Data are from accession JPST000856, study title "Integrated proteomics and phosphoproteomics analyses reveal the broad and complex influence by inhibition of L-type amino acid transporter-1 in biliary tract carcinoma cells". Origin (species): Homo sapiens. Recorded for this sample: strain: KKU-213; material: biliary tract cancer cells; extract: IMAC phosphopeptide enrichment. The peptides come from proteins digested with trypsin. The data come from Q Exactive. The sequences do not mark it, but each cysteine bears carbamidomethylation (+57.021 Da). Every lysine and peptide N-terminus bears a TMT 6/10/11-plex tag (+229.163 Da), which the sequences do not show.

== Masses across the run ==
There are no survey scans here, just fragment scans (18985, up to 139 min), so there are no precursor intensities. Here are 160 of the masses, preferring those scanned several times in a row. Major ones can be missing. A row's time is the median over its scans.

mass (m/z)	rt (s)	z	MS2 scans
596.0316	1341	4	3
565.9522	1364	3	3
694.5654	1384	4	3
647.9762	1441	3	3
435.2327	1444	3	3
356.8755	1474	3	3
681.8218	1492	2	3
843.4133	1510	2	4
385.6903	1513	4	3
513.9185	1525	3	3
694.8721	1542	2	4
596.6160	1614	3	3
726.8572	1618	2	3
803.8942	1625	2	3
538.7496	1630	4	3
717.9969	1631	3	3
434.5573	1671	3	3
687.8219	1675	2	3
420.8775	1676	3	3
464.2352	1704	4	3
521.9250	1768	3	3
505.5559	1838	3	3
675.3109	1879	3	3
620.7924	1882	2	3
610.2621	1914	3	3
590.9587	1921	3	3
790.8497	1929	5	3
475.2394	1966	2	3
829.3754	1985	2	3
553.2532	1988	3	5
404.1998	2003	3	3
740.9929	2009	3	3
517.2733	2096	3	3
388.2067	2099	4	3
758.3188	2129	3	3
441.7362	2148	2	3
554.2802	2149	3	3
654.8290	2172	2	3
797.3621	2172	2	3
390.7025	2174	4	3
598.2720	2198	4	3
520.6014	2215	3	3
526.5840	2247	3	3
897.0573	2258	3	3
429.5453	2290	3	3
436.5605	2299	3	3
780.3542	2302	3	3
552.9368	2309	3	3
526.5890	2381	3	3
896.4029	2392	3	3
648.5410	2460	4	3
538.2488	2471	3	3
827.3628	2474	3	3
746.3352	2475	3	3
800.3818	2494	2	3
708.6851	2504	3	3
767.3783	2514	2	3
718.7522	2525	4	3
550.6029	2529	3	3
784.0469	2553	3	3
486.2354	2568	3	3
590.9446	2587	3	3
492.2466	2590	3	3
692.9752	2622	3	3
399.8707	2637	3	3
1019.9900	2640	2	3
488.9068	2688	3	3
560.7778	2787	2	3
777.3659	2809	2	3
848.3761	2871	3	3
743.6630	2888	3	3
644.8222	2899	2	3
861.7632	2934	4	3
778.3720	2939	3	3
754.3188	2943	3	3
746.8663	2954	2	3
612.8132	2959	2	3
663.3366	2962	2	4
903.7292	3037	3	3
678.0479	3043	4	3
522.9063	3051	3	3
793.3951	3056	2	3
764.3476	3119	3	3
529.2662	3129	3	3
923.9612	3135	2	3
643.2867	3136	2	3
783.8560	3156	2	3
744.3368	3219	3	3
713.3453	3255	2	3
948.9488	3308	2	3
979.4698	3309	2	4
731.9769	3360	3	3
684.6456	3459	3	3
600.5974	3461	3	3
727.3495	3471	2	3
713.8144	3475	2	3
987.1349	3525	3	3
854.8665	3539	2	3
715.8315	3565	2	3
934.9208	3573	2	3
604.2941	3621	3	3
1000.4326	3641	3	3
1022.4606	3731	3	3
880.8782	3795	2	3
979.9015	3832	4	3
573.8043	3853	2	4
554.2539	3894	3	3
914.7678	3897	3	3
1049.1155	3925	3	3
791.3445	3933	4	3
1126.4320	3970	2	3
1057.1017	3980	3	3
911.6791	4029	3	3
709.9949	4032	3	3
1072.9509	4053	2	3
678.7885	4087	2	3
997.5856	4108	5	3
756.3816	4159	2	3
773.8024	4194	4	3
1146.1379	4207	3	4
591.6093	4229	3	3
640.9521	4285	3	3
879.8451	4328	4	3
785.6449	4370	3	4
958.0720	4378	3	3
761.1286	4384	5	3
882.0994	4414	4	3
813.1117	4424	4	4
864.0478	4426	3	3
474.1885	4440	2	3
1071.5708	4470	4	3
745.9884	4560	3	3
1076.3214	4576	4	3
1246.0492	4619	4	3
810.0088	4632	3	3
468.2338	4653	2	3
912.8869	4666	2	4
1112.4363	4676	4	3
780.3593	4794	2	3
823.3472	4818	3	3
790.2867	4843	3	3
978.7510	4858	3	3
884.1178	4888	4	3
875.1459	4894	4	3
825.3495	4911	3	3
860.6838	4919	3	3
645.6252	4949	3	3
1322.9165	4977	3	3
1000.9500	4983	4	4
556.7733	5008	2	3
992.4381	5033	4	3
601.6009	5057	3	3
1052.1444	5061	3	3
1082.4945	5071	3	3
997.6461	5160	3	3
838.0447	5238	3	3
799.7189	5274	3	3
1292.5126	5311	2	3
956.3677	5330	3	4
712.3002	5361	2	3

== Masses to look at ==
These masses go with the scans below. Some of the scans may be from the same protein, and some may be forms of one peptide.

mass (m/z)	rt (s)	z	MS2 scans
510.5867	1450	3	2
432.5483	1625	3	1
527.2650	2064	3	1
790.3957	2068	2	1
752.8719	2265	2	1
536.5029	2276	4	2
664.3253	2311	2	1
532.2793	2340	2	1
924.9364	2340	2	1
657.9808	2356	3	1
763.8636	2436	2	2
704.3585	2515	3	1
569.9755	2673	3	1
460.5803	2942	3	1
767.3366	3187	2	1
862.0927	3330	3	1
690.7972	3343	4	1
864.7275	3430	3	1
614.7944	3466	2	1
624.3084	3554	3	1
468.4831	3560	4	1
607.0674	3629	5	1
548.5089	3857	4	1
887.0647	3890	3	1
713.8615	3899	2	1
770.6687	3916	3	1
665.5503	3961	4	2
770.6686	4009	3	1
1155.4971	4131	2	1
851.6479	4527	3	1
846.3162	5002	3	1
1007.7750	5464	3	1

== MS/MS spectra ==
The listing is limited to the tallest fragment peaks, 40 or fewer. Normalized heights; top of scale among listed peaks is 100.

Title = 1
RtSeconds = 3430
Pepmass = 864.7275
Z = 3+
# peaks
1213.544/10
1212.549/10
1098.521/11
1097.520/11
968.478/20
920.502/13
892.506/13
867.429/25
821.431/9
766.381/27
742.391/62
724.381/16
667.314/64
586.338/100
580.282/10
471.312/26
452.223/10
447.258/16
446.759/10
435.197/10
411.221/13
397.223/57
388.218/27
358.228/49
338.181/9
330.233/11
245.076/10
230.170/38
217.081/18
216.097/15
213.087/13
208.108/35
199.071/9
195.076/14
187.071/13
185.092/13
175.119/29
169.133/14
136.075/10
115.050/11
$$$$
Fragment ions: 115.050: internal GG, 136.075: immonium Y, 175.119: y1, 187.071: internal GE, 199.071: internal TD-H2O, 216.097: internal SQ, 217.081: internal TD, 230.170: tag ion, 245.076: internal DE, 330.233: a1, 338.181: y2, 358.228: b1, 435.197: y3-NH3, 452.223: y3, 471.312: b2, 580.282: y4, 586.338: b3, 667.314: y5, 742.391: b5-H3PO4, 766.381: y6, 867.429: y7, 968.478: y8, 1097.520: y9, 1098.521: y9+i, 1212.549: y10, 1213.544: y10+i
Candidates: {"QIDSS(ph)PVGGETDETTVSQNYR": "75%", "QIDS(ph)SPVGGETDETTVSQNYR": "20%"}
Source protein: Protein transport protein Sec16A (SEC16A, O15027)

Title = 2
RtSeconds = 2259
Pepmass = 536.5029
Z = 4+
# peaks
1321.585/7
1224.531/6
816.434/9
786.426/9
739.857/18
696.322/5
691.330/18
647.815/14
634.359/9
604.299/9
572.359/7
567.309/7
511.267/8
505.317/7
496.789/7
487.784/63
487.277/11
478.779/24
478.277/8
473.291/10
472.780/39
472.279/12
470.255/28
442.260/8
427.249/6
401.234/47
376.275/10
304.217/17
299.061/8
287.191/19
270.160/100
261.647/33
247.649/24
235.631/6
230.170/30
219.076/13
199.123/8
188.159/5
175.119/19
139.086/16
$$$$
Fragment ions: 230.170: tag ion, 287.191: b1, 376.275: y1, 401.234: b2, 470.255: b3-H3PO4, 505.317: y2, 511.267: y6^2, 567.309: b4-H3PO4, 604.299: y8^2, 634.359: y3, 647.815: y9^2, 691.330: y10^2, 739.857: y11^2
Candidates: {"GNS(ph)PPSSGEACREEK": "99%"}
Source protein: N-alpha-acetyltransferase 10 (NAA10, P41227)

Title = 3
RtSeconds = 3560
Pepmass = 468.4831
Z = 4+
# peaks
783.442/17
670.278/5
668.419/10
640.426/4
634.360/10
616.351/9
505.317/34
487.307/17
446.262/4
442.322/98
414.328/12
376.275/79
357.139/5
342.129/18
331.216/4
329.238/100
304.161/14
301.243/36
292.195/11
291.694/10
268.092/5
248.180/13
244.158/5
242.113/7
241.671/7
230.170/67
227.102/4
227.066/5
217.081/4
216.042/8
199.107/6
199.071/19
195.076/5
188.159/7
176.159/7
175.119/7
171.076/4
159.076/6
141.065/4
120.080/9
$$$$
Fragment ions: 199.071: internal ES-H2O, 199.107: internal PE-CO, 217.081: internal ES, 227.102: internal PE, 230.170: tag ion, 244.158: y2-H2O^2, 301.243: a1, 329.238: b1, 342.129: internal PED, 376.275: y1, 414.328: a2, 442.322: b2, 487.307: y2-H2O, 505.317: y2, 616.351: y3-H2O, 634.360: y3, 640.426: a4, 668.419: b4, 783.442: b5
Candidates: {"VIPEDAS(ph)ESEEK": "55%", "VIPEDASES(ph)EEK": "45%"}
Source protein: Activity-dependent neuroprotector homeobox protein (ADNP, Q9H2P0)

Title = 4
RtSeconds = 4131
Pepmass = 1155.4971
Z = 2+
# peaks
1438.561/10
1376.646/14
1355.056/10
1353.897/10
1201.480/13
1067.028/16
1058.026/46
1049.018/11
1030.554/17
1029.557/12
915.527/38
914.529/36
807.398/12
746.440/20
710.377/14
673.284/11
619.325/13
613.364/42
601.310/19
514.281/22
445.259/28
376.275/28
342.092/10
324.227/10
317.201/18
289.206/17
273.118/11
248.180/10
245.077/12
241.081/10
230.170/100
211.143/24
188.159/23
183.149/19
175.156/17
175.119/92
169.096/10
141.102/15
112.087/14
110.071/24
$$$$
Fragment ions: 110.071: immonium H, 112.087: immonium R-NH3, 175.119: y1, 230.170: tag ion, 273.118: y2-NH3, 289.206: a1, 317.201: b1, 324.227: internal LPL, 445.259: b2, 514.281: b3-H3PO4, 601.310: b4-H3PO4, 613.364: y5, 914.529: y8, 915.527: y8+i, 1029.557: y9
Candidates: {"SQS(ph)SHS(ph)YDDSTLPLIDR": "45%", "SQSSHS(ph)Y(ph)DDSTLPLIDR": "25%", "SQS(ph)SHSY(ph)DDSTLPLIDR": "15%", "SQSS(ph)HS(ph)YDDSTLPLIDR": "10%"}
Source protein: Catenin delta-1 (CTNND1, O60716)

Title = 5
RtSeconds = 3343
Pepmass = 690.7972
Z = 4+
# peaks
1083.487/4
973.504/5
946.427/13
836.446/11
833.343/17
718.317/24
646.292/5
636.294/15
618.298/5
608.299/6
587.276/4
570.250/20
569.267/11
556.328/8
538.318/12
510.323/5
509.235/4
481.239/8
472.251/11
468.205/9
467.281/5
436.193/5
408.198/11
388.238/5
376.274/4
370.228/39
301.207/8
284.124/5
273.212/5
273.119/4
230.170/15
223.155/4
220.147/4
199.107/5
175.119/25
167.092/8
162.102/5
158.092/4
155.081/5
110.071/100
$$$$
Fragment ions: 110.071: immonium H, 155.081: internal PG, 158.092: y1-NH3, 175.119: y1, 230.170: tag ion, 273.119: y2-NH3, 273.212: a1, 284.124: internal PEG, 301.207: b1, 370.228: b2-H3PO4, 436.193: internal PGSGH, 467.281: b3-H3PO4, 468.205: b2, 472.251: y4-H3PO4, 509.235: internal PEGPGA, 538.318: b4-H3PO4, 587.276: y5-H3PO4, 608.299: a4, 636.294: b4, 718.317: y6-H3PO4, 833.343: y7-H3PO4, 836.446: b8-H3PO4, 946.427: y8-H3PO4, 973.504: b9-H3PO4, 1083.487: y9-H3PO4
Candidates: {"AS(ph)PAPGSGHPEGPGAHLDMN(deam)S(ph)LDR": "90%"}
Source protein: Mitochondrial import receptor subunit TOM70 (TOMM70, O94826)

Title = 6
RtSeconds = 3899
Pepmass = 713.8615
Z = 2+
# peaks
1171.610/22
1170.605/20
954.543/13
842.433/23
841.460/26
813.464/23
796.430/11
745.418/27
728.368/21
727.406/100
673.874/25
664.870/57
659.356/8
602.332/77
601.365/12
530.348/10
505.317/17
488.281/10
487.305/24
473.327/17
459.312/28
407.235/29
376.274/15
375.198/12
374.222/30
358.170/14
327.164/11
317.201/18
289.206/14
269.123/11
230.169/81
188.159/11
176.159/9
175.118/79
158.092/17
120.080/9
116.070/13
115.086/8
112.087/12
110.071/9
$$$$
Fragment ions: 112.087: immonium R-NH3, 158.092: y1-NH3, 175.118: y1, 230.169: tag ion, 289.206: a1, 317.201: b1, 664.870: prec-H3PO4^2
Candidates: {"SLS(ph)LLDAENR": "20%", "SPPSRSSRS(ph)R selected as M+1": "10%", "another sequence or form": "70%"}
Source protein: Immunoglobulin superfamily member 21 (IGSF21, Q96ID5), if the peptide is right

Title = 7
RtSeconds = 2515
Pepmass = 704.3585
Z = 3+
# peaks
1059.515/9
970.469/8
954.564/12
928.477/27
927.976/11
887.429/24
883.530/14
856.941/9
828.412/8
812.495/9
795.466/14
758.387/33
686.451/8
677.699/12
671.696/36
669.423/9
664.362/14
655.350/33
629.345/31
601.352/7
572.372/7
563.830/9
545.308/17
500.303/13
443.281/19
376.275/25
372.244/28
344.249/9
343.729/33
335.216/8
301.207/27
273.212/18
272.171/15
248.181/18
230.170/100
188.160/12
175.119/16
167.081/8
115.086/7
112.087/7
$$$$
Fragment ions: 112.087: immonium R-NH3, 230.170: tag ion, 273.212: a1, 301.207: b1, 335.216: y4-NH3^2, 343.729: y4^2, 344.249: a2, 372.244: b2, 376.275: y1, 443.281: b3, 500.303: b4, 563.830: y10-H3PO4^2, 572.372: y3-NH3, 601.352: a5, 629.345: b5, 669.423: y4-NH3, 671.696: prec-H3PO4^3, 686.451: y4, 758.387: b6, 812.495: y6-H3PO4, 856.941: y16-H3PO4^2, 883.530: y7-H3PO4, 887.429: b7, 954.564: y8-H3PO4, 970.469: b8-H2O, 1059.515: b9
Candidates: {"AAAGEEETAAAGS(ph)PGRK": "99%"}
Source protein: CREB/ATF bZIP transcription factor (CREBZF, Q9NS37)

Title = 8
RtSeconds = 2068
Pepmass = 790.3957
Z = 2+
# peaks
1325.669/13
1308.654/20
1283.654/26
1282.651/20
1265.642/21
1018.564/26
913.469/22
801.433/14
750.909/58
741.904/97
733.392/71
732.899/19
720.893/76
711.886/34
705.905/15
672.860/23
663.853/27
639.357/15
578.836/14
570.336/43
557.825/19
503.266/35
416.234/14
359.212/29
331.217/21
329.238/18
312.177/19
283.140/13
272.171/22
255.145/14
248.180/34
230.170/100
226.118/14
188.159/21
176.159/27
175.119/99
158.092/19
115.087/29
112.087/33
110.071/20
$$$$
Fragment ions: 112.087: immonium R-NH3, 158.092: y1-NH3, 175.119: y1, 230.170: tag ion, 283.140: internal PQG, 331.217: a1, 359.212: b1, 416.234: b2, 503.266: b3, 570.336: y5, 639.357: y6-H3PO4
Candidates: {"EGSPSRS(ph)PQGLR": "98%"}
Source protein: Ankyrin repeat domain-containing protein SOWAHB (SOWAHB, A6NEL2)

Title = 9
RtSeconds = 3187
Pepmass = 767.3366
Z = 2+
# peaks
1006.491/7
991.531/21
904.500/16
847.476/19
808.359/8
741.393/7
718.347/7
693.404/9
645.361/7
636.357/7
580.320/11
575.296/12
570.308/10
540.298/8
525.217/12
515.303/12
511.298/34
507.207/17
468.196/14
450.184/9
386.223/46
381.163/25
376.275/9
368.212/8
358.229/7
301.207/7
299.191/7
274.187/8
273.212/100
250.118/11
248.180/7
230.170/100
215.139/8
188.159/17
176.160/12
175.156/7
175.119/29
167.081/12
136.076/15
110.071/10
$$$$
Fragment ions: 175.119: y1, 230.170: tag ion, 274.187: y2, 511.298: y5-CH4SO, 575.296: y5, 718.347: prec-H3PO4^2
Candidates: {"DSVTCS(ph)PGM(ox)VR": "50%", "DSVT(ph)CSPGM(ox)VR": "20%", "DS(ph)VTCSPGM(ox)VR": "20%"}
Source protein: DnaJ homolog subfamily C member 1 (DNAJC1, Q96KC8)

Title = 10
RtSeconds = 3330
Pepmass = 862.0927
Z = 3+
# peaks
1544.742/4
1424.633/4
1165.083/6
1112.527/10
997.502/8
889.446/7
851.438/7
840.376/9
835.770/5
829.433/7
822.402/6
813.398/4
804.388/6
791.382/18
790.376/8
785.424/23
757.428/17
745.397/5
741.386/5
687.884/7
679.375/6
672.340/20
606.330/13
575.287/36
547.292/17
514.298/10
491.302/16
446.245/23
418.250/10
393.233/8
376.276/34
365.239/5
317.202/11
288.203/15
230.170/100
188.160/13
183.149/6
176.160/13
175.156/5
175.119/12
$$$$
Fragment ions: 230.170: tag ion, 317.202: b1, 376.276: y1, 491.302: y2, 606.330: y3, 687.884: y8-H3PO4^2, 745.397: y9-H3PO4^2, 790.376: y5-H3PO4, 791.382: y5-H3PO4+i, 851.438: y11-H3PO4^2, 889.446: y6-H3PO4
Candidates: {"SQEPIPDDQKVS(ph)DDDK selected as M+1": "60%", "another sequence or form": "40%"}
Source protein: Protein LYRIC (MTDH, Q86UE4), if the peptide is right

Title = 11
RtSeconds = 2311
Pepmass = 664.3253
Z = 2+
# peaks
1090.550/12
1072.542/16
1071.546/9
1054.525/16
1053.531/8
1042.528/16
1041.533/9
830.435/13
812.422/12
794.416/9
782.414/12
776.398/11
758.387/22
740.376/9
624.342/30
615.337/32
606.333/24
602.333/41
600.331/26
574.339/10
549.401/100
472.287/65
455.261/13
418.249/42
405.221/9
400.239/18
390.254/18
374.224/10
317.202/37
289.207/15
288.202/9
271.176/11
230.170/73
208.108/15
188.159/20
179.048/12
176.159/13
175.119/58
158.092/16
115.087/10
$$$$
Fragment ions: 158.092: y1-NH3, 175.119: y1, 230.170: tag ion, 271.176: y2-NH3, 288.202: y2, 289.207: a1, 317.202: b1, 390.254: a2, 400.239: b2-H2O, 418.249: b2, 455.261: y4-NH3, 472.287: y4, 574.339: a4, 602.333: b4, 615.337: prec-H3PO4^2, 758.387: b6-H3PO4, 812.422: y8-H3PO4
Candidates: {"STPSSS(ph)PSLR": "85%", "STPSS(ph)SPSLR": "5%"}
Source protein: Protein Aster-A (GRAMD1A, Q96CP6)

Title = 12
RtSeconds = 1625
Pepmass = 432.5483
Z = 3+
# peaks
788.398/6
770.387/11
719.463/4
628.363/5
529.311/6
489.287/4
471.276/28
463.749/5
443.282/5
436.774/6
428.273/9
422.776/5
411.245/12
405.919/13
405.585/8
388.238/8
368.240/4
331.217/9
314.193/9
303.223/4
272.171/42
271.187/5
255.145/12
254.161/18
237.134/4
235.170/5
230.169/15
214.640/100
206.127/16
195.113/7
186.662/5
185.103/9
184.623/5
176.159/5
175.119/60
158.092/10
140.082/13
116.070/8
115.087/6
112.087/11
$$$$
Fragment ions: 112.087: immonium R-NH3, 158.092: y1-NH3, 175.119: y1, 206.127: y3-NH3^2, 214.640: y3^2, 230.169: tag ion, 254.161: internal PR, 303.223: a1, 314.193: y2-NH3, 331.217: b1, 388.238: b2, 411.245: y3-NH3, 428.273: y3, 471.276: b3-H2O, 489.287: b3, 770.387: b6-H3PO4
Candidates: {"TGTPS(ph)DPRR": "65%", "TGT(ph)PSDPRR": "25%", "TGT(ph)PSDRPR": "5%"}
Source protein: Catenin delta-1 (CTNND1, O60716)

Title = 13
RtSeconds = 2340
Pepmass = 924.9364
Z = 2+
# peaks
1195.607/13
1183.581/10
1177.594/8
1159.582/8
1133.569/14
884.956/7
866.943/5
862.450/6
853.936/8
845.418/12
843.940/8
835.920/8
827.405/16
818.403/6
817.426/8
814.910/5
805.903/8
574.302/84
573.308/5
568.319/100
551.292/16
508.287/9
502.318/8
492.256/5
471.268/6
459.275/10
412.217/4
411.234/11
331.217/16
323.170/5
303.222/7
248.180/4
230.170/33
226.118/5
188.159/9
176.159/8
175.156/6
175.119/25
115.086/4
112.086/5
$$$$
Fragment ions: 112.086: immonium R-NH3, 175.119: y1, 226.118: internal PQ, 230.170: tag ion, 303.222: a1, 323.170: internal PPQ, 331.217: b1, 459.275: b2, 471.268: y4, 551.292: y5-NH3, 568.319: y5, 574.302: b3, 817.426: a6, 827.405: b6-H2O, 845.418: b6, 1177.594: y12-H3PO4, 1183.581: b10-H3PO4
Candidates: {"TQDPSSPGTT(ph)PPQAR": "75%", "TQDPSSPGT(ph)TPPQAR": "15%", "TQDPSS(ph)PGTTPPQAR": "5%"}
Source protein: Chromatin assembly factor 1 subunit B (CHAF1B, Q13112)

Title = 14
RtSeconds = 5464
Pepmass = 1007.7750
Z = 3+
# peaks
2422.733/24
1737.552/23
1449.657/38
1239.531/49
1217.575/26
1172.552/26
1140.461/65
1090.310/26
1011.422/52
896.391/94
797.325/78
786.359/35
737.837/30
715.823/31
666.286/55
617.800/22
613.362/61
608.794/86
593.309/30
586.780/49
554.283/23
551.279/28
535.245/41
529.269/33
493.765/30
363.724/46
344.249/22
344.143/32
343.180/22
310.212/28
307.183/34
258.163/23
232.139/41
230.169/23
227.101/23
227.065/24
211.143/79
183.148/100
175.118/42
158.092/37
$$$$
Fragment ions: 158.092: y1-NH3, 175.118: y1, 183.148: internal PI-CO, 211.143: internal PI, 227.101: internal EP, 230.169: tag ion, 232.139: y2, 307.183: b4-H3PO4^2, 310.212: internal PIV, 344.143: internal VED, 363.724: b5-H3PO4^2, 493.765: b7-H3PO4^2, 535.245: y5, 551.279: b8-H3PO4^2, 554.283: internal PIVED, 608.794: b9-H3PO4^2, 613.362: b4-H3PO4, 666.286: y6, 737.837: b11-H3PO4^2, 786.359: b12-H3PO4^2, 797.325: y7, 896.391: y8, 1011.422: y9, 1140.461: y10, 1239.531: y11, 1449.657: y13
Candidates: {"RGTS(ph)LMEDDEEPIVEDVMMSSEGR": "80%", "RGT(ph)SLMEDDEEPIVEDVMMSSEGR": "20%"}
Source protein: Cohesin subunit SA-2 (STAG2, Q8N3U4)

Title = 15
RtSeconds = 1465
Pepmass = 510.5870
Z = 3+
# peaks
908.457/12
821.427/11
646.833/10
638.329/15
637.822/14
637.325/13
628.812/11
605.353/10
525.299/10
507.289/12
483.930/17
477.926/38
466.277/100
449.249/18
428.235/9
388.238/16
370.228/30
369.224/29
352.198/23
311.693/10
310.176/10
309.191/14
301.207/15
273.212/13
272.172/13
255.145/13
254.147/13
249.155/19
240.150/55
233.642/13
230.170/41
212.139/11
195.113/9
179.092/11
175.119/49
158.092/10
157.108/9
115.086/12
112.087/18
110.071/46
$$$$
Fragment ions: 110.071: immonium H, 112.087: immonium R-NH3, 157.108: y1-H2O, 158.092: y1-NH3, 175.119: y1, 195.113: internal PP, 230.170: tag ion, 233.642: y4^2, 254.147: b3-H2O^2, 255.145: y2-NH3, 272.172: y2, 273.212: a1, 301.207: b1, 311.693: y5^2, 352.198: y3-NH3, 369.224: y3, 370.228: b2-H2O, 388.238: b2, 449.249: y4-NH3, 466.277: y4, 477.926: prec-H3PO4^3, 507.289: b3-H2O, 525.299: b3, 605.353: y5-NH3, 821.427: y7-NH3
Candidates: {"ASHS(ph)SERPPPR": "80%", "AS(ph)HSSERPPPR": "15%"}
Source protein: Protein transport protein Sec16A (SEC16A, O15027)

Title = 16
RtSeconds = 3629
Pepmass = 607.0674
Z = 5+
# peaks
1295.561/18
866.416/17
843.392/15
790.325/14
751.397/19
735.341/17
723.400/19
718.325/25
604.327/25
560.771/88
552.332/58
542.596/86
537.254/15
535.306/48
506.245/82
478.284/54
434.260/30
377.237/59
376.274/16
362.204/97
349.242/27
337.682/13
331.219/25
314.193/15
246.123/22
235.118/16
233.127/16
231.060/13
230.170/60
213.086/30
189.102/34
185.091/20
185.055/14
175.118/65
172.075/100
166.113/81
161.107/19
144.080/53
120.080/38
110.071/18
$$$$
Fragment ions: 110.071: immonium H, 120.080: immonium F, 166.113: y2^2, 175.118: y1, 185.091: internal DP-CO, 213.086: internal DP, 230.170: tag ion, 231.060: internal DD, 235.118: internal PH, 314.193: y2-NH3, 331.219: y2, 337.682: y5^2, 349.242: a1, 377.237: b1, 478.284: b2, 506.245: internal DPHR, 535.306: b3, 542.596: y13^3, 560.771: y9^2, 604.327: b4-H3PO4, 718.325: internal PDPHRD, 751.397: b5-H3PO4, 843.392: y7-NH3, 866.416: b6-H3PO4
Candidates: {"FTGS(ph)FDDDPDPHRDPYGEEVDRR": "99%"}
Source protein: Protein transport protein Sec16A (SEC16A, O15027)

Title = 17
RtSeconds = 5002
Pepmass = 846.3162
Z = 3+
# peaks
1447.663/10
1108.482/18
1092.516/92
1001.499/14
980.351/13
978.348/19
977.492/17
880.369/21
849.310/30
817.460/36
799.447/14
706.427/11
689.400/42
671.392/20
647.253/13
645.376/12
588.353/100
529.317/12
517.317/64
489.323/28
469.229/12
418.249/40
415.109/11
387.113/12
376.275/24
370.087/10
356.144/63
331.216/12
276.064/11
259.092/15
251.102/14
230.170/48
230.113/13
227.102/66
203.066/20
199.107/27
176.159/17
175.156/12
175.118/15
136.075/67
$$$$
Fragment ions: 136.075: immonium Y, 175.118: y1, 230.170: tag ion, 647.253: y5, 849.310: y7, 880.369: b6-H3PO4, 978.348: b6, 980.351: y8, 1108.482: b8-H3PO4
Candidates: {"S(ph)MGYDDLDYGMMSDY(ph)GTAR": "80%", "SMGY(ph)DDLDYGMMSDY(ph)GTAR": "10%"}
Source protein: Catenin delta-1 (CTNND1, O60716)

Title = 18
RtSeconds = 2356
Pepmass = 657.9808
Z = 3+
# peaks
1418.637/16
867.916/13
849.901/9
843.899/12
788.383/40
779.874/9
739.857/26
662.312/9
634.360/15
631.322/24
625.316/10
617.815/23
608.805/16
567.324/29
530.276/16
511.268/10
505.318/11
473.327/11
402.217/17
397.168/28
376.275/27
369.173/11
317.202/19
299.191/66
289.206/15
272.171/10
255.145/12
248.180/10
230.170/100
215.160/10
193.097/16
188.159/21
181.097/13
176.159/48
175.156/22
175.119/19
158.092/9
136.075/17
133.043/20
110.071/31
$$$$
Against scan 2, this peptide measures about 171.06 Da lighter. Shared peaks include that scan's y1, y2, y3, y6^2 and y11^2.
Fragment ions: 133.043: immonium C(cam), 230.170: tag ion, 369.173: a1, 376.275: y1, 397.168: b1, 505.318: y2, 511.268: y6^2, 625.316: prec-H3PO4^3, 634.360: y3, 739.857: y11^2, 779.874: y12-NH3^2, 788.383: y12^2
Candidates: {"S(ph)PPSSGEACREEK": "98%"}
Source protein: N-alpha-acetyltransferase 10 (NAA10, P41227)

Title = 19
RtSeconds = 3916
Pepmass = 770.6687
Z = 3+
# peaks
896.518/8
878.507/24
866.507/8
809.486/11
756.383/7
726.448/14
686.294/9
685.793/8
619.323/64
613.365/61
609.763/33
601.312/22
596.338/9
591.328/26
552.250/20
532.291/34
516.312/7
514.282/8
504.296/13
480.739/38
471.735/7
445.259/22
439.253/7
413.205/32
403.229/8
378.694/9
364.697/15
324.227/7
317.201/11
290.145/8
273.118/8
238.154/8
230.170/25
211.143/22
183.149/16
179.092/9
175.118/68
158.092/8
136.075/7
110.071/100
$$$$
Fragment ions: 110.071: immonium H, 136.075: immonium Y, 158.092: y1-NH3, 175.118: y1, 183.149: internal LP-CO, 211.143: internal LP, 230.170: tag ion, 273.118: y2-NH3, 290.145: y2, 317.201: b1, 324.227: internal LPL, 378.694: b5^2, 403.229: y3, 413.205: b6-H3PO4^2, 439.253: internal PLID, 445.259: b2, 504.296: a3, 514.282: b3-H2O, 516.312: y4, 532.291: b3, 552.250: b8-H3PO4^2, 591.328: a4, 596.338: y5-NH3, 601.312: b4-H2O, 609.763: b9-H3PO4^2, 613.365: y5, 619.323: b4, 685.793: y11-NH3^2, 686.294: y11-NH3^2+i, 726.448: y6, 756.383: b5, 809.486: y7-H3PO4, 896.518: y8-H3PO4
Candidates: {"SQSSHS(ph)YDDST(ph)LPLIDR": "80%", "SQSSHS(ph)YDDS(ph)TLPLIDR": "20%"}
Source protein: Catenin delta-1 (CTNND1, O60716)

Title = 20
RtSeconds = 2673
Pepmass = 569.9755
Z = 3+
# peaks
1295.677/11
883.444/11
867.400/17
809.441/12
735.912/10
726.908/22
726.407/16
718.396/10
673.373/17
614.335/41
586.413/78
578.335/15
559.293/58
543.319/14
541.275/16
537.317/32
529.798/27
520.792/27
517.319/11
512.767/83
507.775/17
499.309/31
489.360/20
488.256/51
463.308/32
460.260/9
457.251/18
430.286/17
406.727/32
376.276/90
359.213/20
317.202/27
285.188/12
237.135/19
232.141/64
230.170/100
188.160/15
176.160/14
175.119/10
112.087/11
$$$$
Fragment ions: 112.087: immonium R-NH3, 230.170: tag ion, 359.213: b1, 376.276: y1, 406.727: b5^2, 460.260: a2, 488.256: b2, 489.360: y2, 512.767: b7-H3PO4^2, 537.317: prec-H3PO4^3, 559.293: b3, 586.413: y3
Candidates: {"EEAPRET(ph)PIK": "99%"}
Source protein: Terminal uridylyltransferase 7 (TUT7, Q5VYS8)

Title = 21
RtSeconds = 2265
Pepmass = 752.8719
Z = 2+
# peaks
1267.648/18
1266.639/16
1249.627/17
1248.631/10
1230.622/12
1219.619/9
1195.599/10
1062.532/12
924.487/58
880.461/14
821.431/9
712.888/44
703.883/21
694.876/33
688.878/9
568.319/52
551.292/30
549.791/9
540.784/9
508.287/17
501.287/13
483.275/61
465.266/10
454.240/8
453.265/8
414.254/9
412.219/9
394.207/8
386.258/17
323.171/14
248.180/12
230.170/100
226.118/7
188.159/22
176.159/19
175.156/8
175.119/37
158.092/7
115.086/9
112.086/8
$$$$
Fragment ions: 112.086: immonium R-NH3, 158.092: y1-NH3, 175.119: y1, 230.170: tag ion, 323.171: internal PPQ, 386.258: a2, 394.207: internal PPQA, 414.254: b2, 454.240: y4-NH3, 483.275: b3-H3PO4, 540.784: y11-H3PO4^2, 551.292: y5-NH3, 568.319: y5, 703.883: prec-H3PO4^2, 924.487: y9
Candidates: {"PSS(ph)PGTTPPQAR": "80%", "PSSPGTT(ph)PPQAR": "5%"}
Source protein: Chromatin assembly factor 1 subunit B (CHAF1B, Q13112)

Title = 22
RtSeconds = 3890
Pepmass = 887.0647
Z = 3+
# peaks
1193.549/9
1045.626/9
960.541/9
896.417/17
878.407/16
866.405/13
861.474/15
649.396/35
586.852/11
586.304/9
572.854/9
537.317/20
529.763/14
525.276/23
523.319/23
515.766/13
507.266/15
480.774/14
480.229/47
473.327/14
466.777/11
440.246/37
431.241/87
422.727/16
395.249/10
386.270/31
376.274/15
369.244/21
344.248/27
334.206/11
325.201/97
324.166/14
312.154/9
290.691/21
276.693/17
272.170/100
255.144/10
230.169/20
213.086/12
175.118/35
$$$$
Fragment ions: 175.118: y1, 213.086: internal PD, 230.169: tag ion, 255.144: y2-NH3, 272.170: y2, 290.691: b3^2, 312.154: internal PDV, 325.201: b4-H3PO4^2, 386.270: b1, 431.241: b6-H3PO4^2, 480.229: b6^2, 480.774: b7-H3PO4^2, 525.276: y5-H3PO4, 529.763: b7^2, 537.317: b8-H3PO4^2, 586.304: b8^2, 586.852: b9-H3PO4^2, 649.396: b4-H3PO4, 861.474: b6-H3PO4, 896.417: y8-H3PO4, 960.541: b7-H3PO4
Candidates: {"RPPS(ph)PDVIVLS(ph)DNEQPSS(ph)PR": "90%", "RPPS(ph)PDVIVLS(ph)DNEQPS(ph)SPR": "5%"}
Source protein: Transcriptional repressor p66-alpha (GATAD2A, Q86YP4)

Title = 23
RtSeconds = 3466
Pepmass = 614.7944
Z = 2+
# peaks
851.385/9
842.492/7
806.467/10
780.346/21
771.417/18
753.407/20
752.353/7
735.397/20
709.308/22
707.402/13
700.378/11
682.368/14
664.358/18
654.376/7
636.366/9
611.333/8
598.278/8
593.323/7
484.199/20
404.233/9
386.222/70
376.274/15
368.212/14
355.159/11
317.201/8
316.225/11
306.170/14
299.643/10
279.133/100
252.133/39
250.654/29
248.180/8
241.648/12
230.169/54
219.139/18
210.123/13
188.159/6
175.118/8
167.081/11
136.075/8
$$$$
Fragment ions: 136.075: immonium Y, 230.169: tag ion, 279.133: y2, 317.201: b1, 386.222: b2-H3PO4, 484.199: b2, 611.333: b4-H3PO4, 682.368: b5-H3PO4, 709.308: b4, 752.353: a5, 753.407: b6-H3PO4, 780.346: b5, 851.385: b6
Candidates: {"SS(ph)PQAAVPY": "99%"}
Source protein: Activity-dependent neuroprotector homeobox protein (ADNP, Q9H2P0)

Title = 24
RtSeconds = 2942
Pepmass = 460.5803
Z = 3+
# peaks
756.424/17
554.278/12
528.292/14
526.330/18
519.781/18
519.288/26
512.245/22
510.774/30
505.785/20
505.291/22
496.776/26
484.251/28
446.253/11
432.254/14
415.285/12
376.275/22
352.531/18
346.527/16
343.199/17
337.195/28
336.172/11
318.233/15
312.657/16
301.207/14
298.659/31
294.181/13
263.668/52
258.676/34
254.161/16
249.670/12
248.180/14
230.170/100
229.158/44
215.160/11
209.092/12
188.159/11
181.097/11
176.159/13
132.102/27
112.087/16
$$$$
Fragment ions: 112.087: immonium R-NH3, 132.102: y1, 229.158: b2^2, 230.170: tag ion, 263.668: b3-H3PO4^2, 301.207: b1, 312.657: b3^2, 512.245: internal PREE, 519.288: b7-H3PO4^2, 526.330: b3-H3PO4, 756.424: y6
Candidates: {"ARS(ph)PREEIL": "99%"}
Source protein: Dyslexia-associated protein KIAA0319-like protein (KIAA0319L, Q8IZA0)

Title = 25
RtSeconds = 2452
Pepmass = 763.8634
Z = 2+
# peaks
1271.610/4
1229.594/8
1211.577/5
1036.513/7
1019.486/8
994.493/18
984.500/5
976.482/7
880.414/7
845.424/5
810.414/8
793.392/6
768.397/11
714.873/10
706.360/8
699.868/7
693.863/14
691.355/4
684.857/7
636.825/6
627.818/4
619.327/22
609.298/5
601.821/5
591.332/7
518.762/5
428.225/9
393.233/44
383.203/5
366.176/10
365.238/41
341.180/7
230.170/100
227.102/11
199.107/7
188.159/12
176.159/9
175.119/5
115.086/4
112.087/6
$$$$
Fragment ions: 112.087: immonium R-NH3, 175.119: y1, 230.170: tag ion, 365.238: a1, 383.203: internal PER, 393.233: b1, 428.225: y4-H3PO4, 518.762: y9-H3PO4^2, 591.332: a3, 609.298: internal PEPER, 619.327: b3, 627.818: b9-H3PO4^2, 714.873: prec-H3PO4^2, 810.414: y7-H3PO4, 845.424: b5, 984.500: b6-NH3, 1036.513: y9-H3PO4
Candidates: {"YPEPERPSS(ph)R": "60%", "YPEPERPS(ph)SR": "40%"}
Source protein: Protein transport protein Sec16A (SEC16A, O15027)

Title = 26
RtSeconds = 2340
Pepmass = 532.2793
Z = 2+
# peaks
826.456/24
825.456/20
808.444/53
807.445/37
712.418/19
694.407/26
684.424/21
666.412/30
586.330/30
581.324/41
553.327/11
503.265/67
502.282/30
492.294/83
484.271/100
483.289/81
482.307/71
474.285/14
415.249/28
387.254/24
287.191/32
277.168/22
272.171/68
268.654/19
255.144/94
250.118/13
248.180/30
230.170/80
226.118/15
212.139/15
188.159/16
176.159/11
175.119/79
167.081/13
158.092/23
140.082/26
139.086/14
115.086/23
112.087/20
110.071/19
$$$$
Fragment ions: 112.087: immonium R-NH3, 158.092: y1-NH3, 175.119: y1, 230.170: tag ion, 255.144: y2-NH3, 272.171: y2, 287.191: b1, 387.254: a2, 415.249: b2, 482.307: y4, 483.289: prec-H3PO4^2, 484.271: b3-H3PO4, 581.324: b4-H3PO4, 694.407: b5-H3PO4
Candidates: {"GQS(ph)PLPR": "99%"}
Source protein: U6 snRNA phosphodiesterase 1 (USB1, Q9BQ65)

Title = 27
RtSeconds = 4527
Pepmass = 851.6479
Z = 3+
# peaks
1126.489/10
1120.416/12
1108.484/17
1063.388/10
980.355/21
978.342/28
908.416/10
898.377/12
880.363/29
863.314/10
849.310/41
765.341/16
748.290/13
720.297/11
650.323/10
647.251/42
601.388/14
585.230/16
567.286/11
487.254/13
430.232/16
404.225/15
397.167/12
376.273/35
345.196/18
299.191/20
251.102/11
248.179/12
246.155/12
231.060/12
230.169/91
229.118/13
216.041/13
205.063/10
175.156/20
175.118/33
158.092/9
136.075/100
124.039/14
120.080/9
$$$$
Fragment ions: 136.075: immonium Y, 158.092: y1-NH3, 175.118: y1, 205.063: internal GM(ox), 216.041: immonium Y(ph), 229.118: internal DL, 230.169: tag ion, 231.060: internal DD, 246.155: y2, 397.167: b1, 404.225: y4, 430.232: b2-H3PO4, 487.254: b3-H3PO4, 585.230: b3, 647.251: y5, 720.297: a4, 748.290: b4, 765.341: b5-H3PO4, 849.310: y7, 863.314: b5, 880.363: b6-H3PO4, 978.342: b6, 980.355: y8, 1063.388: y9-CH4SO, 1108.484: b8-H3PO4
Candidates: {"S(ph)MGYDDLDYGM(ox)MSDY(ph)GTAR": "95%"}
Source protein: Catenin delta-1 (CTNND1, O60716)

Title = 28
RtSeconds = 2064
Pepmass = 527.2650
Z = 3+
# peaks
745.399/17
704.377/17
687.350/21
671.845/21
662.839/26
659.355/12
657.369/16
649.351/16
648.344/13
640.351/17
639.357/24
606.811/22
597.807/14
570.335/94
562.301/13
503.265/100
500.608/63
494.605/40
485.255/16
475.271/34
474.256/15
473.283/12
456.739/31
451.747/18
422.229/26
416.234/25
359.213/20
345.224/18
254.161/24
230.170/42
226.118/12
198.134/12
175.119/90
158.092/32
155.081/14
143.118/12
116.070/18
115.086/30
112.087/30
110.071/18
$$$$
Same neutral mass as scan 8, at another charge and at about the same time. Recurring here: scan 8's b1, b2, b3, y1 and y5.
Fragment ions: 112.087: immonium R-NH3, 158.092: y1-NH3, 175.119: y1, 226.118: internal PQ, 230.170: tag ion, 345.224: y3, 359.213: b1, 416.234: b2, 422.229: b6^2, 456.739: b7-H3PO4^2, 473.283: y4, 475.271: a3, 485.255: b3-H2O, 494.605: prec-H3PO4^3, 503.265: b3, 562.301: y11-H3PO4^2, 570.335: y5, 597.807: b10-H3PO4^2, 639.357: y6-H3PO4, 659.355: a5, 687.350: b5
Candidates: {"EGSPSRS(ph)PQGLR": "95%"}
Source protein: Ankyrin repeat domain-containing protein SOWAHB (SOWAHB, A6NEL2)

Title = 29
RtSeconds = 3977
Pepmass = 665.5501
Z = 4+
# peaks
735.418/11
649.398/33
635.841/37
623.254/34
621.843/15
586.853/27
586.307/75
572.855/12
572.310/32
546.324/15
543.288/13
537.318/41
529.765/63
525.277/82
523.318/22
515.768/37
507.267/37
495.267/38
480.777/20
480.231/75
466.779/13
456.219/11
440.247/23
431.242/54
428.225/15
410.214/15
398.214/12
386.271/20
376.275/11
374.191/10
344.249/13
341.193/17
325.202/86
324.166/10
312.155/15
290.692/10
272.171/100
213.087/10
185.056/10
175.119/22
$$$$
Same neutral mass as scan 22, at another charge. Recurring here: scan 22's b1, b3^2, b6^2, b7^2, b8^2, y1 and y2.
Fragment ions: 175.119: y1, 213.087: internal PD, 272.171: y2, 290.692: b3^2, 312.155: internal PDV, 325.202: b4-H3PO4^2, 341.193: y3-H3PO4, 374.191: b4^2, 386.271: b1, 428.225: y4-H3PO4, 431.242: b6-H3PO4^2, 480.231: b6^2, 480.777: b7-H3PO4^2, 525.277: y5-H3PO4, 529.765: b7^2, 537.318: b8-H3PO4^2, 586.307: b8^2, 586.853: b9-H3PO4^2, 623.254: y5, 635.841: b9^2, 649.398: b4-H3PO4
Candidates: {"RPPS(ph)PDVIVLS(ph)DNEQPSS(ph)PR": "95%"}
Source protein: Transcriptional repressor p66-alpha (GATAD2A, Q86YP4)

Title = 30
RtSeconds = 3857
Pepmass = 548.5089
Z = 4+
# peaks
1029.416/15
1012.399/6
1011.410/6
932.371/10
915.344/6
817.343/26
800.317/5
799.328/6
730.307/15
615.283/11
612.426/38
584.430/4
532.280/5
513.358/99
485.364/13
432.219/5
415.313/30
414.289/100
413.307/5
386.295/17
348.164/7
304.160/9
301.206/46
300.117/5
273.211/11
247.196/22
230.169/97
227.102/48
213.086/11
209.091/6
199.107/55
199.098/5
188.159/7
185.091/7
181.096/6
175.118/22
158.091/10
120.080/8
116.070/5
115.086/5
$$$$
Fragment ions: 158.091: y1-NH3, 175.118: y1, 185.091: internal PD-CO, 199.107: internal PE-CO, 209.091: internal PE-H2O, 213.086: internal PD, 227.102: internal PE, 230.169: tag ion, 273.211: a1, 300.117: internal PDS, 301.206: b1, 304.160: y2, 386.295: a2, 414.289: b2, 432.219: y3, 485.364: a3, 513.358: b3, 584.430: a4, 612.426: b4, 615.283: y5-H3PO4, 730.307: y6-H3PO4, 817.343: y7-H3PO4, 932.371: y8-H3PO4, 1029.416: y9-H3PO4
Candidates: {"ALVVPEPEPDSDS(ph)NQER": "98%"}
Source protein: E3 ubiquitin-protein ligase BRE1A (RNF20, Q5VTR2)

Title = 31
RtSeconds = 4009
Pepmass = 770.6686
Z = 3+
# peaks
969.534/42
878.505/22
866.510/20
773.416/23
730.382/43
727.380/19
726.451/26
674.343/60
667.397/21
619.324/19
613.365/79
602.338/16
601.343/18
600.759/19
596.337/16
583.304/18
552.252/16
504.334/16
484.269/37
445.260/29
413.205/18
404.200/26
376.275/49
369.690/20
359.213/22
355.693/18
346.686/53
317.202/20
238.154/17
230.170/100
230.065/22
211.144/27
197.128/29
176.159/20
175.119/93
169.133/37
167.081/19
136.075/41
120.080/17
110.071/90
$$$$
Fragment ions: 110.071: immonium H, 136.075: immonium Y, 175.119: y1, 230.170: tag ion, 317.202: b1, 369.690: b5-H2O^2, 413.205: b6-H3PO4^2, 445.260: b2, 552.252: b8-H3PO4^2, 596.337: y5-NH3, 613.365: y5, 619.324: b4, 726.451: y6
Candidates: {"SQSSHS(ph)YDDS(ph)TLPLIDR": "45%", "SQSSHS(ph)YDDST(ph)LPLIDR": "20%", "SQSS(ph)HSYDDS(ph)TLPLIDR": "10%", "SQS(ph)SHSYDDS(ph)TLPLIDR": "10%", "another sequence or form": "15%"}
Source protein: Catenin delta-1 (CTNND1, O60716)

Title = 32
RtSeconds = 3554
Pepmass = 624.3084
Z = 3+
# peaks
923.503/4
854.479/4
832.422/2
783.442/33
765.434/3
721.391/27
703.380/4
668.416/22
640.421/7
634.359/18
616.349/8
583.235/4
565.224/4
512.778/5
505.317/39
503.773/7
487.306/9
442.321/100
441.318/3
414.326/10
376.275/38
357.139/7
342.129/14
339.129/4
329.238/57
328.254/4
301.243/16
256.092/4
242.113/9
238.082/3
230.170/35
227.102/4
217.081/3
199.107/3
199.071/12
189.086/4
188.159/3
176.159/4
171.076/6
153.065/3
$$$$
Fragment ions: 189.086: internal ES-CO, 199.071: internal ES-H2O, 199.107: internal PE-CO, 217.081: internal ES, 227.102: internal PE, 230.170: tag ion, 301.243: a1, 329.238: b1, 342.129: internal PED, 376.275: y1, 414.326: a2, 442.321: b2, 487.306: y2-H2O, 505.317: y2, 616.349: y3-H2O, 634.359: y3, 640.421: a4, 668.416: b4, 703.380: y4-H2O, 721.391: y4, 765.434: b5-H2O, 783.442: b5, 832.422: y5-H2O, 854.479: b6, 923.503: b7-H3PO4
Candidates: {"VIPEDAS(ph)ESEEK": "98%"}
Source protein: Activity-dependent neuroprotector homeobox protein (ADNP, Q9H2P0)

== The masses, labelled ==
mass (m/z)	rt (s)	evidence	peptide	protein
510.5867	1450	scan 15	ASHS(ph)SERPPPR (site uncertain)	SEC16A
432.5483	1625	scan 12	TGTPS(ph)DPRR (site uncertain)	CTNND1
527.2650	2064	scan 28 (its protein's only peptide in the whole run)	EGSPSRS(ph)PQGLR	SOWAHB (rests on one peptide)
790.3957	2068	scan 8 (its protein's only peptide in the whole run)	EGSPSRS(ph)PQGLR	SOWAHB (rests on one peptide)
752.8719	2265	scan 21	PSS(ph)PGTTPPQAR (site uncertain)	CHAF1B
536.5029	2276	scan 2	GNS(ph)PPSSGEACREEK	NAA10
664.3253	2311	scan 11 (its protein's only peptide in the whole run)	STPSSS(ph)PSLR (site uncertain)	GRAMD1A (rests on one peptide)
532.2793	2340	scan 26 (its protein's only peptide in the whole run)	GQS(ph)PLPR	USB1 (rests on one peptide)
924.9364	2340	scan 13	TQDPSSPGTT(ph)PPQAR (site uncertain)	CHAF1B
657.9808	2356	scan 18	S(ph)PPSSGEACREEK	NAA10
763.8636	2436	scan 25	YPEPERPSS(ph)R (site uncertain)	SEC16A
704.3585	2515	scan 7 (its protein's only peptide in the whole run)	AAAGEEETAAAGS(ph)PGRK	CREBZF (rests on one peptide)
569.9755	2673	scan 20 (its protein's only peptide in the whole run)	EEAPRET(ph)PIK	TUT7 (rests on one peptide)
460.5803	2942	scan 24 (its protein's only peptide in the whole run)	ARS(ph)PREEIL	KIAA0319L (rests on one peptide)
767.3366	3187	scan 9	DSVTCS(ph)PGM(ox)VR (site uncertain)	DNAJC1
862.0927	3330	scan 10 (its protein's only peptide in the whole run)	SQEPIPDDQKVS(ph)DDDK selected as M+1 (uncertain)	MTDH, if the peptide is right (rests on one peptide)
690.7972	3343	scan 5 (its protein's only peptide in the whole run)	AS(ph)PAPGSGHPEGPGAHLDMN(deam)S(ph)LDR	TOMM70 (rests on one peptide)
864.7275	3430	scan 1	QIDSS(ph)PVGGETDETTVSQNYR (site uncertain)	SEC16A
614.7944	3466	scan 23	SS(ph)PQAAVPY	ADNP
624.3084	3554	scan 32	VIPEDAS(ph)ESEEK	ADNP
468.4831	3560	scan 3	VIPEDAS(ph)ESEEK (site uncertain)	ADNP
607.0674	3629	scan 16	FTGS(ph)FDDDPDPHRDPYGEEVDRR	SEC16A
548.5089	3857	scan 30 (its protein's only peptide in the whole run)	ALVVPEPEPDSDS(ph)NQER	RNF20 (rests on one peptide)
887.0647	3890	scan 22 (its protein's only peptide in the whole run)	RPPS(ph)PDVIVLS(ph)DNEQPSS(ph)PR (site uncertain)	GATAD2A (rests on one peptide)
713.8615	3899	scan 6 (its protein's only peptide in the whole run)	SLS(ph)LLDAENR (only a guess)	IGSF21, if the peptide is right (rests on one peptide)
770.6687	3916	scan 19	SQSSHS(ph)YDDST(ph)LPLIDR (site uncertain)	CTNND1
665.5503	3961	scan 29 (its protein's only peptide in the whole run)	RPPS(ph)PDVIVLS(ph)DNEQPSS(ph)PR	GATAD2A (rests on one peptide)
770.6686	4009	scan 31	SQSSHS(ph)YDDS(ph)TLPLIDR (site uncertain)	CTNND1
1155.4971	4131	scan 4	SQS(ph)SHS(ph)YDDSTLPLIDR (site uncertain)	CTNND1
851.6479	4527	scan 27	S(ph)MGYDDLDYGM(ox)MSDY(ph)GTAR	CTNND1
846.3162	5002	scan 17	S(ph)MGYDDLDYGMMSDY(ph)GTAR (site uncertain)	CTNND1
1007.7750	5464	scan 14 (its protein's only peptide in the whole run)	RGTS(ph)LMEDDEEPIVEDVMMSSEGR (site uncertain)	STAG2 (rests on one peptide)

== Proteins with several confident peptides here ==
- Scans 1, 15, 16 and 25: 4 peptides of Protein transport protein Sec16A (SEC16A, O15027). These scans cover residues 565-585, 1215-1235 and 1324-1346 of its 2357 residues.
- Scans 2 and 18: 2 peptides of N-alpha-acetyltransferase 10 (NAA10, P41227). These scans cover residues 184-198 of its 235 residues.
- Scans 3, 23 and 32: 2 peptides of Activity-dependent neuroprotector homeobox protein (ADNP, Q9H2P0). These scans cover residues 607-615 and 915-926 of its 1102 residues.
- Scans 4, 12, 17, 19, 27 and 31: 3 peptides of Catenin delta-1 (CTNND1, O60716). These scans cover residues 288-306, 308-316 and 859-875 of its 968 residues.
- Scans 13 and 21: 2 peptides of Chromatin assembly factor 1 subunit B (CHAF1B, Q13112). These scans cover residues 424-438 of its 559 residues.